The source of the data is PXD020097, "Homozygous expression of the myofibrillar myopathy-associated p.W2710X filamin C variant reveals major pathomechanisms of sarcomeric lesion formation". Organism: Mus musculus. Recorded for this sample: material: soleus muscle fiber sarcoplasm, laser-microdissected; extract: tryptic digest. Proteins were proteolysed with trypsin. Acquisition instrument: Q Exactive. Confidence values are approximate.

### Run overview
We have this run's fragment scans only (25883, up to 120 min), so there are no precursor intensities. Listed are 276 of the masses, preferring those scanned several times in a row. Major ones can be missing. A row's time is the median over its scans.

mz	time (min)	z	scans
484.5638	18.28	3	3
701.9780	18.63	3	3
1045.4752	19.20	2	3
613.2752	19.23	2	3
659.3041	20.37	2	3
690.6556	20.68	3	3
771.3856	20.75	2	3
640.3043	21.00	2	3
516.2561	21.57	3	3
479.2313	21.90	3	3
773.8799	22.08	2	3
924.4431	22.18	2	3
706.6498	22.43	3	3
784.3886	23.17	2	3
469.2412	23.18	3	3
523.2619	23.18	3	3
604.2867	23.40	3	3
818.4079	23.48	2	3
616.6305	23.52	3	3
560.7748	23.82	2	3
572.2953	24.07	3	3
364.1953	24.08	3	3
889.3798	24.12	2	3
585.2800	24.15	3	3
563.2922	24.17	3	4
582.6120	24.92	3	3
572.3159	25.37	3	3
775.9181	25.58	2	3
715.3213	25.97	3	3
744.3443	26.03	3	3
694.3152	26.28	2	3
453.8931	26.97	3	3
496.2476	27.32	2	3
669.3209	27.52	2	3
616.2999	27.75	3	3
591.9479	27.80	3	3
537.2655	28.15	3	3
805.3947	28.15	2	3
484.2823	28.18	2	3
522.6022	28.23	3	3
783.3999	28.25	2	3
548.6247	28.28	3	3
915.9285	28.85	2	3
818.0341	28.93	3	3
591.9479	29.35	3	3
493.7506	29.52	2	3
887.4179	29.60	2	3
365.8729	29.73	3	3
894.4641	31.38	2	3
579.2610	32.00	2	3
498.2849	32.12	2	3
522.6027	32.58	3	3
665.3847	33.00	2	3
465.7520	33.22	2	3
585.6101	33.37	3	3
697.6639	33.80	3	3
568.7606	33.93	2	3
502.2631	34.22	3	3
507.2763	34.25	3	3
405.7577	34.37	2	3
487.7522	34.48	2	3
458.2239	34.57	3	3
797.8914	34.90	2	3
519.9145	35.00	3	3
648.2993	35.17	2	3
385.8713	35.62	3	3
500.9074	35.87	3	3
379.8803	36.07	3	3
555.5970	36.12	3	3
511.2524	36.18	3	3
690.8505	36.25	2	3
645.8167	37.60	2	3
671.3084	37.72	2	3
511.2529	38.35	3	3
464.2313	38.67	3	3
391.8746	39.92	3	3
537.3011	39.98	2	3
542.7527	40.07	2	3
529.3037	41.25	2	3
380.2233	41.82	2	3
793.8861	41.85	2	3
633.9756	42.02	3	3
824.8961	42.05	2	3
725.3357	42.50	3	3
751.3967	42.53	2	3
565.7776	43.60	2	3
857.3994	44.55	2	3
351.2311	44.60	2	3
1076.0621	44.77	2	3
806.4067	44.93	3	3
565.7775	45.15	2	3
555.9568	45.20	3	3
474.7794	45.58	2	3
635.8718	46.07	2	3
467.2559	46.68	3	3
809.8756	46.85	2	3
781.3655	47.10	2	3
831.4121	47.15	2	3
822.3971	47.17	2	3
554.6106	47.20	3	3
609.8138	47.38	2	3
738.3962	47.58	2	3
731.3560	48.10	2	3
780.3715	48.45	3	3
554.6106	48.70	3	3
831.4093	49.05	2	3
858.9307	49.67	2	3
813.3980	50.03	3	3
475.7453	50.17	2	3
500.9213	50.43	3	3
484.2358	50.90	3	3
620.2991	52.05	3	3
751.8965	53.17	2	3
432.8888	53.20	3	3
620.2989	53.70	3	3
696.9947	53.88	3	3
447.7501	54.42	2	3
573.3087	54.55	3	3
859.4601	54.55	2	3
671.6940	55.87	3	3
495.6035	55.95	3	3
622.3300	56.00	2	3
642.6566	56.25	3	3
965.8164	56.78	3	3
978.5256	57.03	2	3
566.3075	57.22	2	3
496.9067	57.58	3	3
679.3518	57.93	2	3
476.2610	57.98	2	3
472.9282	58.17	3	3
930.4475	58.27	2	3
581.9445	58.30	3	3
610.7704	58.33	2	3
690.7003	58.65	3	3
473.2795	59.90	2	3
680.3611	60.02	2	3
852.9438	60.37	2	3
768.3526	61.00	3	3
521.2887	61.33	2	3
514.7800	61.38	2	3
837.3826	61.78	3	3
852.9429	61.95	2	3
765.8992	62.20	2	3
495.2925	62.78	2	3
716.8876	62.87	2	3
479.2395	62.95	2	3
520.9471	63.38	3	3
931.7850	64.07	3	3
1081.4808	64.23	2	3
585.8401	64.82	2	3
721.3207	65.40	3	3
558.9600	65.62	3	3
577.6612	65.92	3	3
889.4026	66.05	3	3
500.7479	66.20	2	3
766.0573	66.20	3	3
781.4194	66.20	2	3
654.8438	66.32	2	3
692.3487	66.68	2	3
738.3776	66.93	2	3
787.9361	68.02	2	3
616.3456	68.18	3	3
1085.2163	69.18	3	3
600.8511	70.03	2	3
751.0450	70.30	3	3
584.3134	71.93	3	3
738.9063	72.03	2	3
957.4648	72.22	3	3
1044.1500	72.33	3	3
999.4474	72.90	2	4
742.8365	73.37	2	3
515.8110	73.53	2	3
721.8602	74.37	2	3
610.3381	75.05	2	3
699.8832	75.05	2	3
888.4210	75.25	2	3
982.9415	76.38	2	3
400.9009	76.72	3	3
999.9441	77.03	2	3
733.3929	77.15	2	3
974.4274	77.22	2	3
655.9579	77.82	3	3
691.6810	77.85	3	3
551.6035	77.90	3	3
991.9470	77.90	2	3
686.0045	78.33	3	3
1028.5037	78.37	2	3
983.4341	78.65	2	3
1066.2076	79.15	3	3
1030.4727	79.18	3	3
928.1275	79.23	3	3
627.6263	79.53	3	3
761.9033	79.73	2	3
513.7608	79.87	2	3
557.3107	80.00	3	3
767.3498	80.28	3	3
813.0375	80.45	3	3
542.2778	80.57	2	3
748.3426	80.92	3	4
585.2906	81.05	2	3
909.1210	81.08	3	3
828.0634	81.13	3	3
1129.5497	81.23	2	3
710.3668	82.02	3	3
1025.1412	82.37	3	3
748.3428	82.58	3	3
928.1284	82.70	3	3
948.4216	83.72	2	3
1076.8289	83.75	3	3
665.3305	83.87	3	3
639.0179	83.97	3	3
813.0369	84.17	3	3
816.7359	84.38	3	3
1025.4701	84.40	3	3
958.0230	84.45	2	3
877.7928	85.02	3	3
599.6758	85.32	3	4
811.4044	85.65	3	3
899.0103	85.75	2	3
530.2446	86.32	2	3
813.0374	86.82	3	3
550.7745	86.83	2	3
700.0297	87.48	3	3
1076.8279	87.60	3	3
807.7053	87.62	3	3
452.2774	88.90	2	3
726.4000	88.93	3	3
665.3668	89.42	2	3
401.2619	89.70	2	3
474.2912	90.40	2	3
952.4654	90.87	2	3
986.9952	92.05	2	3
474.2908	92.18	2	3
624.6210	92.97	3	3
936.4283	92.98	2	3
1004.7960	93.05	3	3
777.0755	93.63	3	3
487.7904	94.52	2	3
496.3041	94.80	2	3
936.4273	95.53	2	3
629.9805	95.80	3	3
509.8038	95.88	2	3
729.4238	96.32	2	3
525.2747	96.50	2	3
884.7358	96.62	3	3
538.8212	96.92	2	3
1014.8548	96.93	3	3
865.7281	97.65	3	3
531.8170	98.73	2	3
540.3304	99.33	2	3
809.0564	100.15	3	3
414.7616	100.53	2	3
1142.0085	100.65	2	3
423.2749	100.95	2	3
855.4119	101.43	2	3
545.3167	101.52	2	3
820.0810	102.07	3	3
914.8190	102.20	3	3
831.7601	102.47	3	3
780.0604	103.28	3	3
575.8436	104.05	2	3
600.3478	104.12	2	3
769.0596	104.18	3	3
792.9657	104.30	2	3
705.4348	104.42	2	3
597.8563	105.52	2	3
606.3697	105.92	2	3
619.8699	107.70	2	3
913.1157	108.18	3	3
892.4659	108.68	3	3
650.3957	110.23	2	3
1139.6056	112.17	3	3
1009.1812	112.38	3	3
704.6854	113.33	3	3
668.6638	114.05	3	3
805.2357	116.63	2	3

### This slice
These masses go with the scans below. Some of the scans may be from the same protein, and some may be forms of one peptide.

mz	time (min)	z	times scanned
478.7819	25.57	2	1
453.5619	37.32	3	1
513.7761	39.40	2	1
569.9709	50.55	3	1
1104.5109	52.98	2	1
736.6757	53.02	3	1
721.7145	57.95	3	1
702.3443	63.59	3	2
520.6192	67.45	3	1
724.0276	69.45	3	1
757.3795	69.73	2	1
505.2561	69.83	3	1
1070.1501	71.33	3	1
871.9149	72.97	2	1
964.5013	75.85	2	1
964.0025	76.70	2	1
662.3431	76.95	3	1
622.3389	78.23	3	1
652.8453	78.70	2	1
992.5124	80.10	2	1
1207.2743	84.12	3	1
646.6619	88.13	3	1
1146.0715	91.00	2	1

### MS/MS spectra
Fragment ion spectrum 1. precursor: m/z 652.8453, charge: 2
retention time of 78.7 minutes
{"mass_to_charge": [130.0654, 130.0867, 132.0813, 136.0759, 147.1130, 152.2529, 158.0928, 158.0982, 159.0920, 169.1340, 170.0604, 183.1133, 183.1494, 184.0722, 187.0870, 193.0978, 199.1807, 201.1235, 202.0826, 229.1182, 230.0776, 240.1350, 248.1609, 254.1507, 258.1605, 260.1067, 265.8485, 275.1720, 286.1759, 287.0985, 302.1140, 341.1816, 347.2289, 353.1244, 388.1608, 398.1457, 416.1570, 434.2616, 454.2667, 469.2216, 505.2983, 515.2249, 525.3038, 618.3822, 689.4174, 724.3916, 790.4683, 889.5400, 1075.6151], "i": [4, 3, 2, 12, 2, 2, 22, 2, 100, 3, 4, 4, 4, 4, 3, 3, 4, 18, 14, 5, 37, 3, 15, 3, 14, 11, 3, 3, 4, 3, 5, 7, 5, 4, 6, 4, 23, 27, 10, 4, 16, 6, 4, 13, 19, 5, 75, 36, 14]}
Candidate peptides:
1) (cam)-GDWVTALASVTK (0.65)
2) GD(cam)WVTALASVTK (0.10)
3) none of these (0.25)
The peaks do not settle the modification site.
Protein: Titin (Ttn, A2ASS6), if the peptide is right
Peak annotations under the best match:
  130.0867 y1-NH3
  147.1130 y1
  159.0920 immonium W
  183.1133 int VT-H2O
  201.1235 int VT
  202.0826 a2
  230.0776 b2
  248.1609 y2
  286.1759 int TAL
  302.1140 int DW
  347.2289 y3
  388.1608 a3
  398.1457 b3-H2O
  416.1570 b3
  434.2616 y4
  505.2983 y5
  515.2249 b4
  618.3822 y6
  689.4174 y7
  790.4683 y8
  889.5400 y9
  1075.6151 y10

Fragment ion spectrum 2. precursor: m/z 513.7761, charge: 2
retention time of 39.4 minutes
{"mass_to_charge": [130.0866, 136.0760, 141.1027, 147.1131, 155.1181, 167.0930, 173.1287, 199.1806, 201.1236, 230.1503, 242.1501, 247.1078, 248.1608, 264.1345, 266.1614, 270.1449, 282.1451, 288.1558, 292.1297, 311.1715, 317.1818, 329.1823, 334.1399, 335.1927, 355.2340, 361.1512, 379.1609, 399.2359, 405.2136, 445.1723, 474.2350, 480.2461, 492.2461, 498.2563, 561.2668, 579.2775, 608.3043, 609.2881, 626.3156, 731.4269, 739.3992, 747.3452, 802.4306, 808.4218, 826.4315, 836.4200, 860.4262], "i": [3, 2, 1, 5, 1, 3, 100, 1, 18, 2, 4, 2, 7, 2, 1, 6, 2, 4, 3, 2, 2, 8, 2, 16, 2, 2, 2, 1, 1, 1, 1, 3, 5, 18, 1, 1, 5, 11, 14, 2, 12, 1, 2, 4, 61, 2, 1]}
Candidate peptides:
1) SLSLQYSTK (0.99)
Protein: Titin (Ttn, A2ASS6)
Peak annotations:
  130.0866 y1-NH3
  136.0760 immonium Y
  147.1131 y1
  173.1287 a2
  201.1236 b2
  230.1503 y2-H2O
  242.1501 int LQ
  248.1608 y2
  264.1345 int QY-CO
  270.1449 b3-H2O
  288.1558 b3
  292.1297 int QY
  311.1715 int SLQ-H2O
  317.1818 y3-H2O
  329.1823 int SLQ
  335.1927 y3
  361.1512 int QYS-H2O
  379.1609 int QYS
  405.2136 int LQY
  480.2461 y4-H2O
  492.2461 int SLQY
  498.2563 y4
  608.3043 y5-H2O
  609.2881 y5-NH3
  626.3156 y5
  739.3992 y6
  808.4218 y7-H2O
  826.4315 y7

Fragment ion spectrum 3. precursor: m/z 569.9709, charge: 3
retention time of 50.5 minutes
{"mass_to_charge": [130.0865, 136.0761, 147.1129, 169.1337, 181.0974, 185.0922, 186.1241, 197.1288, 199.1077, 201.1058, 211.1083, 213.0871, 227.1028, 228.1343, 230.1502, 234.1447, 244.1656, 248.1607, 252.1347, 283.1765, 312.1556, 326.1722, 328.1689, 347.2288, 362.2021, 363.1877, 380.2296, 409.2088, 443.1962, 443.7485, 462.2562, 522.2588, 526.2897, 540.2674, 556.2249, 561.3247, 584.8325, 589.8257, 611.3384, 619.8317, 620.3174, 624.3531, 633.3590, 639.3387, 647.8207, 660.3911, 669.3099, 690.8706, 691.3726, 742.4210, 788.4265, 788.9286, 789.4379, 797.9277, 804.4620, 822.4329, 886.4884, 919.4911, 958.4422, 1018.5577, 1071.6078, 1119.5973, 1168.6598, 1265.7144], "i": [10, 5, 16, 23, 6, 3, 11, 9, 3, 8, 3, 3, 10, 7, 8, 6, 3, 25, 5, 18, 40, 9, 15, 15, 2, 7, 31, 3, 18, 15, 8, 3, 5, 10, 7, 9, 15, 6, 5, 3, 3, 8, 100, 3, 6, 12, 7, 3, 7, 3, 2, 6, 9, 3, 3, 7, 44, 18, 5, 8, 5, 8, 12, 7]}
Candidate peptides:
1) MPVDPPGKPEVVDVTK (0.99)
Protein: Titin (Ttn, A2ASS6)
Peak annotations:
  130.0865 y1-NH3
  147.1129 y1
  169.1337 int PV-CO
  185.0922 int DP-CO
  186.1241 int GK
  197.1288 int PV
  199.1077 int PE-CO
  201.1058 a2
  213.0871 int DP
  227.1028 int PE
  230.1502 y2-H2O
  248.1607 y2
  252.1347 int PPG
  283.1765 int PGK
  312.1556 int PVD
  326.1722 int PEV
  328.1689 b3
  347.2288 y3
  380.2296 int PPGK
  409.2088 int PVDP
  443.1962 b4
  443.7485 y8++
  462.2562 y4
  526.2897 y15+++
  540.2674 int PEVVD
  561.3247 y5
  584.8325 y11++
  624.3531 y12-H2O++
  633.3590 y12++
  639.3387 int PEVVDV
  660.3911 y6
  690.8706 y13++
  788.9286 y15++
  789.4379 y7
  886.4884 y8
  1071.6078 y10
  1168.6598 y11
  1265.7144 y12

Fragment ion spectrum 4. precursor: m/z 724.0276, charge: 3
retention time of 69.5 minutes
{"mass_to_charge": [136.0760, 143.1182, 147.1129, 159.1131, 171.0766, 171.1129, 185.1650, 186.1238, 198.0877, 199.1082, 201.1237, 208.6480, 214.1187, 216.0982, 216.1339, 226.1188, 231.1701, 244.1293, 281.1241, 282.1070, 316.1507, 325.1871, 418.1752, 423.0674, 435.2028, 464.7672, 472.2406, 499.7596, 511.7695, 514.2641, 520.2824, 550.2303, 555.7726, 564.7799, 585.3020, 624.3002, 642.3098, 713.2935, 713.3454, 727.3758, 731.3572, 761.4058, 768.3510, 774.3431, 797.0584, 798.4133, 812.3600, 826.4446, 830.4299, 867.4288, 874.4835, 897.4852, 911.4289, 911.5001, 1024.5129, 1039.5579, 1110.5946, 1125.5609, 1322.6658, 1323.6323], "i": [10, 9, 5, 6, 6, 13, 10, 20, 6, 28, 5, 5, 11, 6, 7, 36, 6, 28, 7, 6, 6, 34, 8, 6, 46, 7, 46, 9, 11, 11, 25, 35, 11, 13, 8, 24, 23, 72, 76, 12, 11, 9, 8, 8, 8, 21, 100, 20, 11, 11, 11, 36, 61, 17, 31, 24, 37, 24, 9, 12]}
Candidate peptides:
1) (cam)-VSVESTAVNTTLVVYDC(cam)QK (0.75)
2) none of these (0.25)
Protein: Titin (Ttn, A2ASS6), if the peptide is right
Peak annotations:
  136.0760 immonium Y
  143.1182 int AV-CO
  147.1129 y1
  171.1129 int AV
  186.1238 int VN-CO
  198.0877 int NT-H2O
  214.1187 int VN
  216.0982 int NT
  216.1339 a2
  226.1188 b2-H2O
  244.1293 b2
  316.1507 int SVE
  325.1871 b3-H2O
  418.1752 y3-NH3
  435.2028 y3
  472.2406 b4
  550.2303 y4
  642.3098 b6-H2O
  713.2935 y5
  713.3454 b7-H2O
  731.3572 b7
  812.3600 y6
  830.4299 b8
  911.4289 y7
  1024.5129 y8
  1125.5609 y9
  1323.6323 y11-NH3

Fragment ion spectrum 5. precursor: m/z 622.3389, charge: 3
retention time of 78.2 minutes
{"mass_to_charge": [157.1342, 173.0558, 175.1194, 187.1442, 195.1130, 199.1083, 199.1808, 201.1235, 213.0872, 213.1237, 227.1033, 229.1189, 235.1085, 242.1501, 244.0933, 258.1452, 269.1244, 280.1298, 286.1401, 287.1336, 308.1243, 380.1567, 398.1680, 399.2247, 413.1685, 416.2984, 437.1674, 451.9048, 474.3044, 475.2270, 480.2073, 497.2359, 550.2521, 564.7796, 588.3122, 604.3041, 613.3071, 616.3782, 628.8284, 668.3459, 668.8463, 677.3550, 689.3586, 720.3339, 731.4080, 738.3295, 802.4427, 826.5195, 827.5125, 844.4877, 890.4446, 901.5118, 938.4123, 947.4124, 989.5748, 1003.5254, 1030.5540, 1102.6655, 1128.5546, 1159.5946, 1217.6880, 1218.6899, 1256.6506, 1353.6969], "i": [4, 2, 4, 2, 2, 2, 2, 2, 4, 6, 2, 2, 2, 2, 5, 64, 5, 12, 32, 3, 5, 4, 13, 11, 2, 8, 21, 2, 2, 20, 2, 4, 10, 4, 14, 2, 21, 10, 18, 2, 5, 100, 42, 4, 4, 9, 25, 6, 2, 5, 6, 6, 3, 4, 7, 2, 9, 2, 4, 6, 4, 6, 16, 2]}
Candidate peptides:
1) (cam)-DILIPPEGELDAELRK (0.80)
2) D(cam)ILIPPEGELDAELRK (0.05)
The peaks do not settle the modification site.
Protein: Titin (Ttn, A2ASS6)
Peak annotations under the best match:
  173.0558 b1
  195.1130 int PP
  199.1083 int PE-CO
  201.1235 int LD-CO
  227.1033 int PE
  229.1189 int LD
  258.1452 a2
  286.1401 b2
  399.2247 b3
  413.1685 int PEGE
  416.2984 y3
  616.3782 y5
  628.8284 y11++
  668.3459 y12-H2O++
  668.8463 y12-NH3++
  677.3550 y12++
  731.4080 y6
  844.4877 y7
  1030.5540 y9
  1159.5946 y10
  1256.6506 y11
  1353.6969 y12

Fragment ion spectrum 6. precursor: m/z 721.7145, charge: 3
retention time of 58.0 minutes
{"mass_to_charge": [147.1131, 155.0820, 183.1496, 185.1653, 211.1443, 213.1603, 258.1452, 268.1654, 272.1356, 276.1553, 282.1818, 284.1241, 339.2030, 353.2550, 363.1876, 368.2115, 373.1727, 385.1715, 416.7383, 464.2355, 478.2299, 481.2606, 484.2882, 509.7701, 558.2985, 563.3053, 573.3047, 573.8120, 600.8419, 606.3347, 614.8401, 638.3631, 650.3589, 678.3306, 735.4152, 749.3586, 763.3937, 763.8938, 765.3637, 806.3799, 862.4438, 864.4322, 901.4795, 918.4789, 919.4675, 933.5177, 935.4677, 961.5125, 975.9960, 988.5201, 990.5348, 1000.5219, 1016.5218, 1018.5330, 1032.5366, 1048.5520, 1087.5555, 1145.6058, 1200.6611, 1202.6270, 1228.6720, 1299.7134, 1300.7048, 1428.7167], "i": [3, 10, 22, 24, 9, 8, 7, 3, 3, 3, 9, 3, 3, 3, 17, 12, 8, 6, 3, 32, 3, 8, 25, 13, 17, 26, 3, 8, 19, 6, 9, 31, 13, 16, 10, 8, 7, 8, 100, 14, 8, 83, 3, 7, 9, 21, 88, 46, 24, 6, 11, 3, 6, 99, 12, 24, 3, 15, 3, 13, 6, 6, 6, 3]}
Candidate peptides:
1) VLDRPGPPEGPLAVSDVTSEK (0.99)
Protein: Titin (Ttn, A2ASS6)
Peak annotations:
  147.1131 y1
  155.0820 int PG
  183.1496 int PL-CO
  185.1653 a2
  211.1443 int PL
  213.1603 b2
  258.1452 y2-H2O
  268.1654 int GPL
  272.1356 int DR
  276.1553 y2
  282.1818 int PLA
  284.1241 int PEG
  339.2030 int GPLA
  363.1876 y3
  368.2115 b7++
  373.1727 int AVSD
  416.7383 b8++
  464.2355 y4
  478.2299 int PGPPE
  481.2606 b9++
  484.2882 b4
  509.7701 b10++
  558.2985 b11++
  563.3053 y5
  573.3047 y11++
  614.8401 b12++
  638.3631 b6
  650.3589 b13++
  678.3306 y6
  735.4152 b7
  763.3937 y15++
  763.8938 y15++ isotope
  765.3637 y7
  864.4322 y8
  918.4789 y18++
  933.5177 a9
  935.4677 y9
  961.5125 b9
  975.9960 y19++
  990.5348 a10
  1000.5219 b10-H2O
  1018.5330 b10
  1032.5366 y20++
  1048.5520 y10
  1145.6058 y11
  1202.6270 y12
  1228.6720 b12
  1299.7134 b13
  1428.7167 y14

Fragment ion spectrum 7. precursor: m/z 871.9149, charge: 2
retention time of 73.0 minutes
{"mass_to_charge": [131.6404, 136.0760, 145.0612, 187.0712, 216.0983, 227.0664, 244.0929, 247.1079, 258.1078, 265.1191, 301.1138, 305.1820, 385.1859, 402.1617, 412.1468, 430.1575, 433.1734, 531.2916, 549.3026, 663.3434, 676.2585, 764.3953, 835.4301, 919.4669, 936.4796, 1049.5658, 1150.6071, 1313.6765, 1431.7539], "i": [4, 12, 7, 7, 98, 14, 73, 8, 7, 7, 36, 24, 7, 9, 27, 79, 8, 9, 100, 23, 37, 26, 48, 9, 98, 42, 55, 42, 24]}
Candidate peptides:
1) (cam)-DAGEYTITATNPFGTK (0.65)
2) D(cam)AGEYTITATNPFGTK (0.05)
3) none of these (0.30)
The peaks do not settle the modification site.
Protein: Titin (Ttn, A2ASS6), if the peptide is right
Peak annotations under the best match:
  136.0760 immonium Y
  145.0612 a1
  187.0712 int GE
  216.0983 a2
  244.0929 b2
  247.1079 int YT-H2O
  258.1078 int AGE
  265.1191 int YT
  301.1138 b3
  305.1820 y3
  402.1617 a4
  412.1468 b4-H2O
  430.1575 b4
  531.2916 y5-H2O
  549.3026 y5
  663.3434 y6
  676.2585 b6-H2O
  764.3953 y7
  835.4301 y8
  936.4796 y9
  1049.5658 y10
  1150.6071 y11
  1313.6765 y12

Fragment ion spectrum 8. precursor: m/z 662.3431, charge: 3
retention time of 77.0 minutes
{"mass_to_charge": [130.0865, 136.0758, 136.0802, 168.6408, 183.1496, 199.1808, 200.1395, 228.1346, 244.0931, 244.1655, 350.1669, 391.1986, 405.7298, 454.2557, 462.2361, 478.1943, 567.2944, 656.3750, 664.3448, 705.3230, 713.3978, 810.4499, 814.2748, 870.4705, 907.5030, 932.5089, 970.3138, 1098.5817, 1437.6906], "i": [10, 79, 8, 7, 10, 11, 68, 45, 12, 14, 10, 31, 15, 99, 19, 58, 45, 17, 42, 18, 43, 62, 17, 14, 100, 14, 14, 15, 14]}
Candidate peptides:
1) (cam)-AVYAQDPLYPPGPPAFPK (0.70)
2) none of these (0.30)
Protein: Titin (Ttn, A2ASS6), if the peptide is right
Peak annotations:
  130.0865 y1-NH3
  136.0758 immonium Y
  200.1395 a2
  228.1346 b2
  244.0931 int QD
  244.1655 y2
  391.1986 b3
  405.7298 y8++
  454.2557 y9++
  462.2361 b4
  478.1943 int YAQD
  567.2944 int PGPPAF
  656.3750 y6
  705.3230 b6
  713.3978 y7
  810.4499 y8
  907.5030 y9

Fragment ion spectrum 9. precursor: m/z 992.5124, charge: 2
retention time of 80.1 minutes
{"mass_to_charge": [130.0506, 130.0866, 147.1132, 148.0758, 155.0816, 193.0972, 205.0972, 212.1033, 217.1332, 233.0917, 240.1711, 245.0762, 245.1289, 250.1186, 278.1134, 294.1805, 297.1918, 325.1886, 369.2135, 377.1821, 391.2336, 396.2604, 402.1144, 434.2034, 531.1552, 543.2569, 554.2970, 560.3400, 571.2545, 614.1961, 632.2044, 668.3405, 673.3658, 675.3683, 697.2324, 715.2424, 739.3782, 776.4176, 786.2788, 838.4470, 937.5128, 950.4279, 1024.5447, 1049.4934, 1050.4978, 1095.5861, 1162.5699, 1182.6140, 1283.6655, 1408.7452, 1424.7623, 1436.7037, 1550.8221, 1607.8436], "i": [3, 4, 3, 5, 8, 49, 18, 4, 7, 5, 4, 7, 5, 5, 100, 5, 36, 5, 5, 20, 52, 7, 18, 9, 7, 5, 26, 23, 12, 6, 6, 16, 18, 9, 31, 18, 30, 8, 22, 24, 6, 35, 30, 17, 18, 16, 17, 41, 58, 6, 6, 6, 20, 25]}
Candidate peptides:
1) (cam)-YGVGPGITSASVVANYPFK (0.65)
2) none of these (0.35)
Protein: Titin (Ttn, A2ASS6), if the peptide is right
Peak annotations:
  130.0866 y1-NH3
  147.1132 y1
  155.0816 int GP
  193.0972 a1
  212.1033 int GPG
  217.1332 int PF-CO
  245.1289 int PF
  250.1186 a2
  278.1134 b2
  294.1805 y2
  325.1886 int GPGI
  369.2135 int PGIT
  377.1821 b3
  391.2336 y3
  434.2034 b4
  554.2970 y4
  668.3405 y5
  739.3782 y6
  838.4470 y7
  937.5128 y8
  1024.5447 y9
  1095.5861 y10
  1182.6140 y11
  1283.6655 y12
  1550.8221 y15
  1607.8436 y16

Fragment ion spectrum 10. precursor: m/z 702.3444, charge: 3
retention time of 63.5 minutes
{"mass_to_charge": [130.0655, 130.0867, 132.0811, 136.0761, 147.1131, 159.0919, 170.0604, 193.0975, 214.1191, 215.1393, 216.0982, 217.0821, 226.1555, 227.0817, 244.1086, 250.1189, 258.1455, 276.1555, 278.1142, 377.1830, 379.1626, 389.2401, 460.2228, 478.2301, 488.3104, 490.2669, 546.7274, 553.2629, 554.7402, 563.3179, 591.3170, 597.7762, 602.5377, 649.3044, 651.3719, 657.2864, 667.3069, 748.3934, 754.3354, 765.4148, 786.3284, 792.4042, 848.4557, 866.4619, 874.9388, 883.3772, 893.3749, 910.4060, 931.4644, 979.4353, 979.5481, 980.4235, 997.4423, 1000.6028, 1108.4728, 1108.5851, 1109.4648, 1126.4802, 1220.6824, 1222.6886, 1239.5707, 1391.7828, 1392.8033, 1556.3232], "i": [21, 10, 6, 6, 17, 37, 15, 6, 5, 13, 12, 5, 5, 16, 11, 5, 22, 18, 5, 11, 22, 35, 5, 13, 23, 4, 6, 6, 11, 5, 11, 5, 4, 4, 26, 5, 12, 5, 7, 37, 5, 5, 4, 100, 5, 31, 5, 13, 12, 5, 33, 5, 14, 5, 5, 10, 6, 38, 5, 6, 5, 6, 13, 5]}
Candidate peptides:
1) WGPPKDDGGSEITNYVLEK (0.99)
Protein: Titin (Ttn, A2ASS6)
Peak annotations:
  130.0867 y1-NH3
  136.0761 immonium Y
  147.1131 y1
  159.0919 immonium W
  215.1393 int IT
  216.0982 int TN
  217.0821 int SE
  226.1555 int PK
  244.1086 b2
  250.1189 int NY-CO
  258.1455 y2-H2O
  276.1555 y2
  278.1142 int NY
  377.1830 int NYV
  379.1626 int TNY
  389.2401 y3
  478.2301 int TNYV
  488.3104 y4
  490.2669 int NYVL
  553.2629 int PPKDD
  554.7402 b11-H2O++
  651.3719 y5
  748.3934 y6-NH3
  765.4148 y6
  848.4557 y7-H2O
  866.4619 y7
  893.3749 b9-NH3
  910.4060 b9
  931.4644 y17++
  979.4353 b10-H2O
  979.5481 y8
  997.4423 b10
  1108.4728 b11-H2O
  1108.5851 y9
  1109.4648 b11-NH3
  1126.4802 b11
  1239.5707 b12

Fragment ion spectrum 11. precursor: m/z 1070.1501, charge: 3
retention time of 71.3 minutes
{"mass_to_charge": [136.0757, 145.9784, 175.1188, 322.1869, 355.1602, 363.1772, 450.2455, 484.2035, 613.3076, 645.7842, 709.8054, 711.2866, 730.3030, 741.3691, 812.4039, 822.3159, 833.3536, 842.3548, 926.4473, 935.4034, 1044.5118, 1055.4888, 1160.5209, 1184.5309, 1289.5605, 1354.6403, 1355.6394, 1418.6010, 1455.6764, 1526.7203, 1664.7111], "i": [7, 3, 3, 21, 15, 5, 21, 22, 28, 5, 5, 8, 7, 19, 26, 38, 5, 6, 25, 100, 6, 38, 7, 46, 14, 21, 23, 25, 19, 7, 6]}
Candidate peptides:
1) C(cam)NTTPHQ(-nh3)IPQEEYTATGLEENAQYQFR (0.60)
2) C(cam)N(-nh3)TTPHQIPQEEYTATGLEENAQYQFR (0.10)
3) none of these (0.30)
The peaks do not settle the modification site.
Protein: Titin (Ttn, A2ASS6), if the peptide is right
Peak annotations under the best match:
  136.0757 immonium Y
  175.1188 y1
  322.1869 y2
  355.1602 int PQE
  450.2455 y3
  484.2035 int PQEE
  613.3076 y4
  709.8054 b12++
  711.2866 b6
  741.3691 y5
  812.4039 y6
  822.3159 b7
  926.4473 y7
  935.4034 b8
  1055.4888 y8
  1160.5209 b10
  1184.5309 y9
  1289.5605 b11
  1354.6403 y11
  1355.6394 y11 isotope
  1418.6010 b12
  1455.6764 y12
  1526.7203 y13
  1664.7111 b14-H2O

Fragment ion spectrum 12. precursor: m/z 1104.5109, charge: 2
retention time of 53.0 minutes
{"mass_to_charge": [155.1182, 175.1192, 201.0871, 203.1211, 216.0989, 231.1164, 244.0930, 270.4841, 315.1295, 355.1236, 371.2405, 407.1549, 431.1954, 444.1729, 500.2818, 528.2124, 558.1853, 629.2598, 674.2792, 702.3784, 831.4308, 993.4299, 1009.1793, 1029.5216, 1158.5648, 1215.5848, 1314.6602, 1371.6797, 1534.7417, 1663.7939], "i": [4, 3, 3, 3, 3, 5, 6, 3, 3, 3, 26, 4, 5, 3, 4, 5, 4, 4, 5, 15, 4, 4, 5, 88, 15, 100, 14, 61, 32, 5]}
Candidate peptides:
1) VMAENEYGVGEPTETTEPVR (0.99)
Protein: Titin (Ttn, A2ASS6)
Peak annotations:
  175.1192 y1
  201.0871 int AE
  203.1211 a2
  216.0989 int EN-CO
  231.1164 b2
  244.0930 int EN
  315.1295 int AEN
  371.2405 y3
  407.1549 int NEY
  431.1954 b4
  444.1729 int AENE
  500.2818 y4
  528.2124 b5-NH3
  674.2792 b6
  702.3784 y6
  831.4308 y7
  993.4299 b9
  1029.5216 y9
  1158.5648 y10
  1215.5848 y11
  1314.6602 y12
  1371.6797 y13
  1534.7417 y14
  1663.7939 y15

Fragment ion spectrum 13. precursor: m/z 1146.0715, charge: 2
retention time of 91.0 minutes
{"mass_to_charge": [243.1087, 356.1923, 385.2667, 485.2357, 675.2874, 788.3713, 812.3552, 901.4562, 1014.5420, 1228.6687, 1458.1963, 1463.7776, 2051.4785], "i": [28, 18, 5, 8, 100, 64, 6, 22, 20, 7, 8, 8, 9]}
Candidate peptides:
1) (cam)-ANIENTESFTLLIIPEC(cam)NR (0.40)
2) none of these (0.60)
Protein: Titin (Ttn, A2ASS6), if the peptide is right
Peak annotations:
  243.1087 b2
  356.1923 b3
  485.2357 b4
  675.2874 y5
  788.3713 y6
  901.4562 y7
  1014.5420 y8
  1228.6687 y10

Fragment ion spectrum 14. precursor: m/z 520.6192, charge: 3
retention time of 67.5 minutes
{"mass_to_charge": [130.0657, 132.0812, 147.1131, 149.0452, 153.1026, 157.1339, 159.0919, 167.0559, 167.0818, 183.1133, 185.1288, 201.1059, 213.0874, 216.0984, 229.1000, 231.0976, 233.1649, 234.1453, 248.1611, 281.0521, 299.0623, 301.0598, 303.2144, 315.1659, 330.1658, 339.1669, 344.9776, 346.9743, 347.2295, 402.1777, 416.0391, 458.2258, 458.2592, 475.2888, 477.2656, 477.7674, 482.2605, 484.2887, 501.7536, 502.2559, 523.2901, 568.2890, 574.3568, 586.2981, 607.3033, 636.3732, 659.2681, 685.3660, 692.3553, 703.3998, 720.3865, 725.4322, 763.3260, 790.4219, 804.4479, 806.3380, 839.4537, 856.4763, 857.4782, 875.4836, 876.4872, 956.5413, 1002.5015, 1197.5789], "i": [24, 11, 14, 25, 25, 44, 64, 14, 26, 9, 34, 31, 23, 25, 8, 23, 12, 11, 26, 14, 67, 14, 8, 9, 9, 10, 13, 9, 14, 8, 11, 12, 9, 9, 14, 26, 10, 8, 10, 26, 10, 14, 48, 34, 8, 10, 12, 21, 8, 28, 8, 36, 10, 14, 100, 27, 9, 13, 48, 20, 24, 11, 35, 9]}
Candidate peptides:
1) LAWTNVATEVQVTK (0.99)
Protein: Titin (Ttn, A2ASS6)
Peak annotations:
  147.1131 y1
  157.1339 a2
  159.0919 immonium W
  185.1288 b2
  213.0874 int TE-H2O
  216.0984 int TN
  231.0976 int TE
  248.1611 y2
  315.1659 int TNV
  330.1658 int TEV
  347.2295 y3
  402.1777 int WTN
  458.2258 int TEVQ
  458.2592 y4-NH3
  475.2888 y4
  568.2890 b5-H2O
  574.3568 y5
  586.2981 b5
  685.3660 b6
  703.3998 y6
  804.4479 y7
  857.4782 y8-H2O
  875.4836 y8
  956.5413 y9-H2O

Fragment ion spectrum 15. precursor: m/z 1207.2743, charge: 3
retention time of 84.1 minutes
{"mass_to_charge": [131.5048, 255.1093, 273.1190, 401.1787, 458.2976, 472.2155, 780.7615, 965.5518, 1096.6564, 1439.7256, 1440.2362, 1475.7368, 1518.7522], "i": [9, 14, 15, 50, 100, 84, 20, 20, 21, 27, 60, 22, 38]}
Candidate peptides:
1) (cam)-NTAGAISAPSESTGTIIC(cam)KDEYEAPTIVLDPTIK (0.40)
2) none of these (0.60)
Protein: Titin (Ttn, A2ASS6), if the peptide is right
Peak annotations:
  255.1093 b2-H2O
  273.1190 b2
  401.1787 b4
  458.2976 y4
  472.2155 b5
  1096.6564 y10

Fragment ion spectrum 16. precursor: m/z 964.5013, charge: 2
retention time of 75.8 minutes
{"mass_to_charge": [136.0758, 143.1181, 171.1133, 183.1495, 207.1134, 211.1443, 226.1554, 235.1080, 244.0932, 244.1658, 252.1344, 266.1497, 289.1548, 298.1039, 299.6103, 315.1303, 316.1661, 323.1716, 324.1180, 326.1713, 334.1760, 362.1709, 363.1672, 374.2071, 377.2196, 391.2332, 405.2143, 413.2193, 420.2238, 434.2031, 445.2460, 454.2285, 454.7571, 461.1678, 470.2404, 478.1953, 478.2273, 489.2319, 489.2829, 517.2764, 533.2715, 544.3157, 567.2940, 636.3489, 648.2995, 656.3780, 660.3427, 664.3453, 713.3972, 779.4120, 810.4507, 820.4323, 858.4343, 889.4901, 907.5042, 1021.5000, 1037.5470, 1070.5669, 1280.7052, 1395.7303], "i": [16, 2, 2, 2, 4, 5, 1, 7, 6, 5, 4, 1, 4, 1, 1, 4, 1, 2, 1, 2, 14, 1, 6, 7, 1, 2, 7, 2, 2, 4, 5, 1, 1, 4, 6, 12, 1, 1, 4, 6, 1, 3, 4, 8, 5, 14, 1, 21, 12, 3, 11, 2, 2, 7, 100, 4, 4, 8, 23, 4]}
Candidate peptides:
1) AVYAQDPLYPPGPPAFPK (0.99)
Protein: Titin (Ttn, A2ASS6)
Peak annotations:
  136.0758 immonium Y
  143.1181 a2
  171.1133 b2
  183.1495 int PL-CO
  207.1134 int YA-CO
  211.1443 int PL
  226.1554 y2-H2O
  235.1080 int YA
  244.0932 int QD
  244.1658 y2
  252.1344 int PPG
  266.1497 int PPA
  315.1303 int AQD
  316.1661 b3-H2O
  323.1716 int GPPA
  326.1713 int DPL
  334.1760 b3
  363.1672 int YAQ
  374.2071 y3-NH3
  377.2196 a4
  391.2332 y3
  405.2143 b4
  413.2193 int PPAF
  420.2238 int PGPPA
  445.2460 y4-NH3
  454.2285 int QDPL
  478.1953 int YAQD
  489.2319 int DPLY
  517.2764 int PPGPPA
  533.2715 b5
  567.2940 int PGPPAF
  648.2995 b6
  656.3780 y6
  713.3972 y7
  810.4507 y8
  858.4343 b8
  907.5042 y9
  1021.5000 b9
  1070.5669 y10
  1280.7052 y12
  1395.7303 y13

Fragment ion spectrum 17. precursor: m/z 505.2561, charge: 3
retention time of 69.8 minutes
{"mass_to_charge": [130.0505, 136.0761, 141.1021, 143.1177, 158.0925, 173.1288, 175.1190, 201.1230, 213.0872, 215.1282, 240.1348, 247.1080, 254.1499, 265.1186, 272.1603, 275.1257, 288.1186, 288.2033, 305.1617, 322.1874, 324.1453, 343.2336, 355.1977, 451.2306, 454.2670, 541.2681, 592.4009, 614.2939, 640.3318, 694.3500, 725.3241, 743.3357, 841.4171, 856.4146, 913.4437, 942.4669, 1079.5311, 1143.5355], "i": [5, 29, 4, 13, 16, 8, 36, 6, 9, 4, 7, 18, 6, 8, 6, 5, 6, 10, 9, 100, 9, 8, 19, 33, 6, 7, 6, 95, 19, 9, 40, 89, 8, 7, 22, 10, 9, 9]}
Candidate peptides:
1) VTGLTEGLEYEFR (0.99)
Protein: Titin (Ttn, A2ASS6)
Peak annotations:
  136.0761 immonium Y
  158.0925 y1-NH3
  173.1288 a2
  175.1190 y1
  201.1230 b2
  240.1348 b3-H2O
  254.1499 int TGL-H2O
  272.1603 int TGL
  288.1186 int TEG
  305.1617 y2-NH3
  322.1874 y2
  451.2306 y3
  454.2670 b5-H2O
  614.2939 y4
  640.3318 b7-H2O
  725.3241 y5-H2O
  743.3357 y5
  856.4146 y6
  913.4437 y7
  1143.5355 y9

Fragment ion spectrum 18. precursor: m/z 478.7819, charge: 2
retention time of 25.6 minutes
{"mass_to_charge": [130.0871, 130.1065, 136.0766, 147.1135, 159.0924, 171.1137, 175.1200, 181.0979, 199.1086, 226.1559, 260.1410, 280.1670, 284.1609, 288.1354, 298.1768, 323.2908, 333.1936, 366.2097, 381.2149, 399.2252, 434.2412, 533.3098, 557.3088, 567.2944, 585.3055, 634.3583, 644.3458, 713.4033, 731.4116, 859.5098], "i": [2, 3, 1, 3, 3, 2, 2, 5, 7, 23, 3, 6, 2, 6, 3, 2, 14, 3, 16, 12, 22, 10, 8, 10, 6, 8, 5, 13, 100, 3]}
Candidate peptides:
1) PKPTVTWK (0.99)
Protein: Titin (Ttn, A2ASS6)
Peak annotations:
  130.0871 y1-NH3
  147.1135 y1
  159.0924 immonium W
  171.1137 int PT-CO
  181.0979 int PT-H2O
  199.1086 int PT
  226.1559 b2
  260.1410 int TW-CO
  280.1670 int PTV-H2O
  288.1354 int TW
  298.1768 int PTV
  333.1936 y2
  366.2097 y6++
  399.2252 int PTVT
  434.2412 y3
  533.3098 y4
  585.3055 int PTVTW
  634.3583 y5
  713.4033 y6-H2O
  731.4116 y6
  859.5098 y7

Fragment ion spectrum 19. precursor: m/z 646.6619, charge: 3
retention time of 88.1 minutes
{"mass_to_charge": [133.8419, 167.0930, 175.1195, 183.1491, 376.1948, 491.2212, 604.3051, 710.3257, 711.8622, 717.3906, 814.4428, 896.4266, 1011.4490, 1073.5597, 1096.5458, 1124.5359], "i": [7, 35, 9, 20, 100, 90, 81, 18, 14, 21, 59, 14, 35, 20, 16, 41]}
Candidate peptides:
1) DSVTLH(cam)WDLPLIDGGSR (0.65)
2) none of these (0.35)
Protein: Titin (Ttn, A2ASS6), if the peptide is right
Peak annotations:
  175.1195 y1
  376.1948 y4
  491.2212 y5
  604.3051 y6
  711.8622 y12++
  717.3906 y7
  814.4428 y8
  896.4266 b7
  1011.4490 b8
  1096.5458 a9
  1124.5359 b9

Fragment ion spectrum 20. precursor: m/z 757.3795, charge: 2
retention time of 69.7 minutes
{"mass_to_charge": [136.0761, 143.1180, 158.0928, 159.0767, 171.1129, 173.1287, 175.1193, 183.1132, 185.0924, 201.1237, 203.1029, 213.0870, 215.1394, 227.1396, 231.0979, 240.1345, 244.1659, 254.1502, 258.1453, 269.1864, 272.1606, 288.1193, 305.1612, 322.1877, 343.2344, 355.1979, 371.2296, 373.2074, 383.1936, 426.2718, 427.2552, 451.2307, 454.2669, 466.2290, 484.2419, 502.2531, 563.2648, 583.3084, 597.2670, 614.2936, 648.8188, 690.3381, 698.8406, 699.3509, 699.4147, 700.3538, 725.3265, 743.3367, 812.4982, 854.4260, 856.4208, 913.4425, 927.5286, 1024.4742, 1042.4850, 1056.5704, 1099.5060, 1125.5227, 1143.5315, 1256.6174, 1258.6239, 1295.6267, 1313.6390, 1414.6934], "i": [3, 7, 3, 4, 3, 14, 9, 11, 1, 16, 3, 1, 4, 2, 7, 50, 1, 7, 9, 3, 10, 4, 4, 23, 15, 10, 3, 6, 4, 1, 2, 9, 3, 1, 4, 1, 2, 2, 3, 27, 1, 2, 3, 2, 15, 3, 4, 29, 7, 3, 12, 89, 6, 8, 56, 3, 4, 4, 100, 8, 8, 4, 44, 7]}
Same neutral mass as scan 17, at another charge and at about the same time. Recurring here: that scan's y1, y2, y3, y4, y5, y6, y7 and y9.
Candidate peptides:
1) VTGLTEGLEYEFR (0.99)
Protein: Titin (Ttn, A2ASS6)
Peak annotations:
  136.0761 immonium Y
  143.1180 int GL-CO
  158.0928 y1-NH3
  159.0767 int TG
  171.1129 int GL
  173.1287 a2
  175.1193 y1
  183.1132 b2-H2O
  201.1237 b2
  203.1029 int TE-CO
  213.0870 int TE-H2O
  215.1394 int LT
  231.0979 int TE
  240.1345 b3-H2O
  254.1502 int TGL-H2O
  258.1453 b3
  272.1606 int TGL
  288.1193 int TEG
  305.1612 y2-NH3
  322.1877 y2
  343.2344 a4
  371.2296 b4
  373.2074 int TGLT
  451.2307 y3
  454.2669 b5-H2O
  563.2648 y9-H2O++
  583.3084 b6-H2O
  597.2670 y4-NH3
  614.2936 y4
  698.8406 y12-H2O++
  725.3265 y5-H2O
  743.3367 y5
  856.4208 y6
  913.4425 y7
  1024.4742 y8-H2O
  1042.4850 y8
  1125.5227 y9-H2O
  1143.5315 y9
  1256.6174 y10
  1295.6267 y11-H2O
  1313.6390 y11
  1414.6934 y12

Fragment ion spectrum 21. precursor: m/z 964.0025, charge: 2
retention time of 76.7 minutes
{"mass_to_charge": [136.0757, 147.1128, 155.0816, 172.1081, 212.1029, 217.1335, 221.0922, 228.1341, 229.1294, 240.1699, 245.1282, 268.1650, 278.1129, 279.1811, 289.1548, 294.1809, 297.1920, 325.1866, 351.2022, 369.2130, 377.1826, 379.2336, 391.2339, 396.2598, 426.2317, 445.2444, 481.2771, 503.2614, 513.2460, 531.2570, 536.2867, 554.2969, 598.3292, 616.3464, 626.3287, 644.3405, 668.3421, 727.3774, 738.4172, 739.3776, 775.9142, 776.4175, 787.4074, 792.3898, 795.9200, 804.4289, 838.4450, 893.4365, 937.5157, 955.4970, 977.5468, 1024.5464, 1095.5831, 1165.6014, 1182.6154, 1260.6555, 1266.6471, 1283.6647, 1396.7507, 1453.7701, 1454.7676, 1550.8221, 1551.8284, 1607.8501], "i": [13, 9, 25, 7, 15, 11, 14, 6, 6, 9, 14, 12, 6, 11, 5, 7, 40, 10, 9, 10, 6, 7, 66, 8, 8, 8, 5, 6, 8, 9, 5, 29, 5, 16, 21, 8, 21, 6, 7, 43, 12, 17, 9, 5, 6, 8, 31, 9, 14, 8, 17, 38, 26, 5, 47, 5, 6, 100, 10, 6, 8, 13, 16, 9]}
Candidate peptides:
1) YGVGPGITSASVVANYPFK (0.99)
Protein: Titin (Ttn, A2ASS6)
Peak annotations:
  136.0757 immonium Y
  147.1128 y1
  155.0816 int GP
  212.1029 int GPG
  217.1335 int PF-CO
  221.0922 b2
  245.1282 int PF
  268.1650 int PGI
  278.1129 int NY
  294.1809 y2
  325.1866 int GPGI
  369.2130 int PGIT
  377.1826 b4
  391.2339 y3
  503.2614 a6
  513.2460 b6-H2O
  531.2570 b6
  536.2867 y4-H2O
  554.2969 y4
  616.3464 a7
  626.3287 b7-H2O
  644.3405 b7
  668.3421 y5
  739.3776 y6
  775.9142 y15++
  776.4175 y15++ isotope
  804.4289 y16++
  838.4450 y7
  937.5157 y8
  955.4970 prec-NH3++
  1024.5464 y9
  1095.5831 y10
  1182.6154 y11
  1266.6471 y12-NH3
  1283.6647 y12
  1396.7507 y13
  1453.7701 y14
  1454.7676 y14 isotope
  1550.8221 y15
  1551.8284 y15 isotope
  1607.8501 y16

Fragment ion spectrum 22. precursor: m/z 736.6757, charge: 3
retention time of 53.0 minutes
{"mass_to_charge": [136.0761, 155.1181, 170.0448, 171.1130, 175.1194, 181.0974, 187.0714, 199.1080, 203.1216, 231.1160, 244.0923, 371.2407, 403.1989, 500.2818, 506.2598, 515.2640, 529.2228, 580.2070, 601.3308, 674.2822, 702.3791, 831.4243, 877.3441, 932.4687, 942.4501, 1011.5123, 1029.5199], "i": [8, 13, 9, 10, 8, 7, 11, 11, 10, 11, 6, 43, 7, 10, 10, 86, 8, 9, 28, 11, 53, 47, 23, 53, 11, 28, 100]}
Same neutral mass as scan 12, at another charge and at about the same time. Shared peaks include scan 12's b2, b6, y1, y3, y4, y6, y7 and y9.
Candidate peptides:
1) VMAENEYGVGEPTETTEPVR (0.99)
Protein: Titin (Ttn, A2ASS6)
Peak annotations:
  136.0761 immonium Y
  171.1130 int PT-CO
  175.1194 y1
  181.0974 int PT-H2O
  187.0714 int GE
  199.1080 int PT
  203.1216 a2
  231.1160 b2
  244.0923 int EN
  371.2407 y3
  500.2818 y4
  506.2598 y9-H2O++
  515.2640 y9++
  601.3308 y5
  674.2822 b6
  702.3791 y6
  831.4243 y7
  877.3441 b8-NH3
  932.4687 y8
  1011.5123 y9-H2O
  1029.5199 y9

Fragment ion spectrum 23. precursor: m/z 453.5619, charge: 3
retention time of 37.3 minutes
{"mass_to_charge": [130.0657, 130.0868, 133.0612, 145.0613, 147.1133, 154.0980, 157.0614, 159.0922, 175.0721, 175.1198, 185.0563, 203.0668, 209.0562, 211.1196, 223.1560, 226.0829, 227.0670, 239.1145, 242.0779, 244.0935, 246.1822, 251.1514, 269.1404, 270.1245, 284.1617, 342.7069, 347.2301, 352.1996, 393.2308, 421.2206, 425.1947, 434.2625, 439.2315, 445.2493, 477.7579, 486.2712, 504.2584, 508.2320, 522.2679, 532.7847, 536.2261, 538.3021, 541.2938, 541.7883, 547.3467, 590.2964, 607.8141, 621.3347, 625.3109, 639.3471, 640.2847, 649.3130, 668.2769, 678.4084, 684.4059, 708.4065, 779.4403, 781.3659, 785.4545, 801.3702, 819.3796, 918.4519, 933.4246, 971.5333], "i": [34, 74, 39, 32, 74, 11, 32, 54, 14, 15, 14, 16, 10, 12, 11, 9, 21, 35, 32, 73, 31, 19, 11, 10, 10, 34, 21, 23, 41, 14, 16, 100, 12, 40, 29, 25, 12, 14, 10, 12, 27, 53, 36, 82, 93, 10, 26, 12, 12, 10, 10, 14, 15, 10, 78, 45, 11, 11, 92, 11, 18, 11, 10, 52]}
Candidate peptides:
1) GSDQWTHISTVK (0.99)
Protein: Titin (Ttn, A2ASS6)
Peak annotations:
  130.0868 y1-NH3
  145.0613 b2
  147.1133 y1
  159.0922 immonium W
  175.0721 int SD-CO
  185.0563 int SD-H2O
  203.0668 int SD
  211.1196 int TH-CO
  223.1560 int HI-CO
  239.1145 int TH
  242.0779 b3-H2O
  244.0935 int DQ
  246.1822 y2
  251.1514 int HI
  342.7069 y6++
  347.2301 y3
  352.1996 int THI
  393.2308 y7++
  425.1947 int WTH
  434.2625 y4
  439.2315 int THIS
  477.7579 y8-NH3++
  486.2712 y8++
  541.2938 y9-H2O++
  541.7883 y9-NH3++
  547.3467 y5
  607.8141 y10++
  684.4059 y6
  785.4545 y7
  971.5333 y8

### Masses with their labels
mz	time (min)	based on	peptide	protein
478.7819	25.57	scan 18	PKPTVTWK	Ttn
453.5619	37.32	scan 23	GSDQWTHISTVK	Ttn
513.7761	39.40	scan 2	SLSLQYSTK	Ttn
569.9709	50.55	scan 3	MPVDPPGKPEVVDVTK	Ttn
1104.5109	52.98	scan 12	VMAENEYGVGEPTETTEPVR	Ttn
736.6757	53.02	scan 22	VMAENEYGVGEPTETTEPVR	Ttn
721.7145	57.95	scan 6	VLDRPGPPEGPLAVSDVTSEK	Ttn
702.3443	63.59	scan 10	WGPPKDDGGSEITNYVLEK	Ttn
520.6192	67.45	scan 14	LAWTNVATEVQVTK	Ttn
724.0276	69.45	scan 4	(cam)-VSVESTAVNTTLVVYDC(cam)QK (uncertain)	Ttn, if the peptide is right
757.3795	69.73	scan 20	VTGLTEGLEYEFR	Ttn
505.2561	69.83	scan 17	VTGLTEGLEYEFR	Ttn
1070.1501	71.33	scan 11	C(cam)NTTPHQ(-nh3)IPQEEYTATGLEENAQYQFR (uncertain)	Ttn, if the peptide is right
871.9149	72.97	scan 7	(cam)-DAGEYTITATNPFGTK (uncertain)	Ttn, if the peptide is right
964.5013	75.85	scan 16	AVYAQDPLYPPGPPAFPK	Ttn
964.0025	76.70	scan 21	YGVGPGITSASVVANYPFK	Ttn
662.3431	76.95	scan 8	(cam)-AVYAQDPLYPPGPPAFPK (uncertain)	Ttn, if the peptide is right
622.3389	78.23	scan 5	(cam)-DILIPPEGELDAELRK (site uncertain)	Ttn
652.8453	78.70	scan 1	(cam)-GDWVTALASVTK (uncertain)	Ttn, if the peptide is right
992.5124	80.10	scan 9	(cam)-YGVGPGITSASVVANYPFK (uncertain)	Ttn, if the peptide is right
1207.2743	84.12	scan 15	(cam)-NTAGAISAPSESTGTIIC(cam)KDEYEAPTIVLDPTIK (only a guess)	Ttn, if the peptide is right
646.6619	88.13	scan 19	DSVTLH(cam)WDLPLIDGGSR (uncertain)	Ttn, if the peptide is right
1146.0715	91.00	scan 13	(cam)-ANIENTESFTLLIIPEC(cam)NR (only a guess)	Ttn, if the peptide is right

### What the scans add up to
- Scans 2, 3, 5, 6, 10, 12, 14, 16, 17, 18, 20, 21, 22 and 23: 12 peptides of Titin (Ttn, A2ASS6). These scans cover residues 20977-20992, 21368-21385, 21475-21490, 21724-21732, 21886-21904, 22026-22038, 22730-22749, 22796-22807, 22882-22889, 23028-23046, 23340-23360 and 23389-23402 of its 35213 residues. Scans 1, 4, 7, 8, 9, 11, 13, 15 and 19 may belong here too.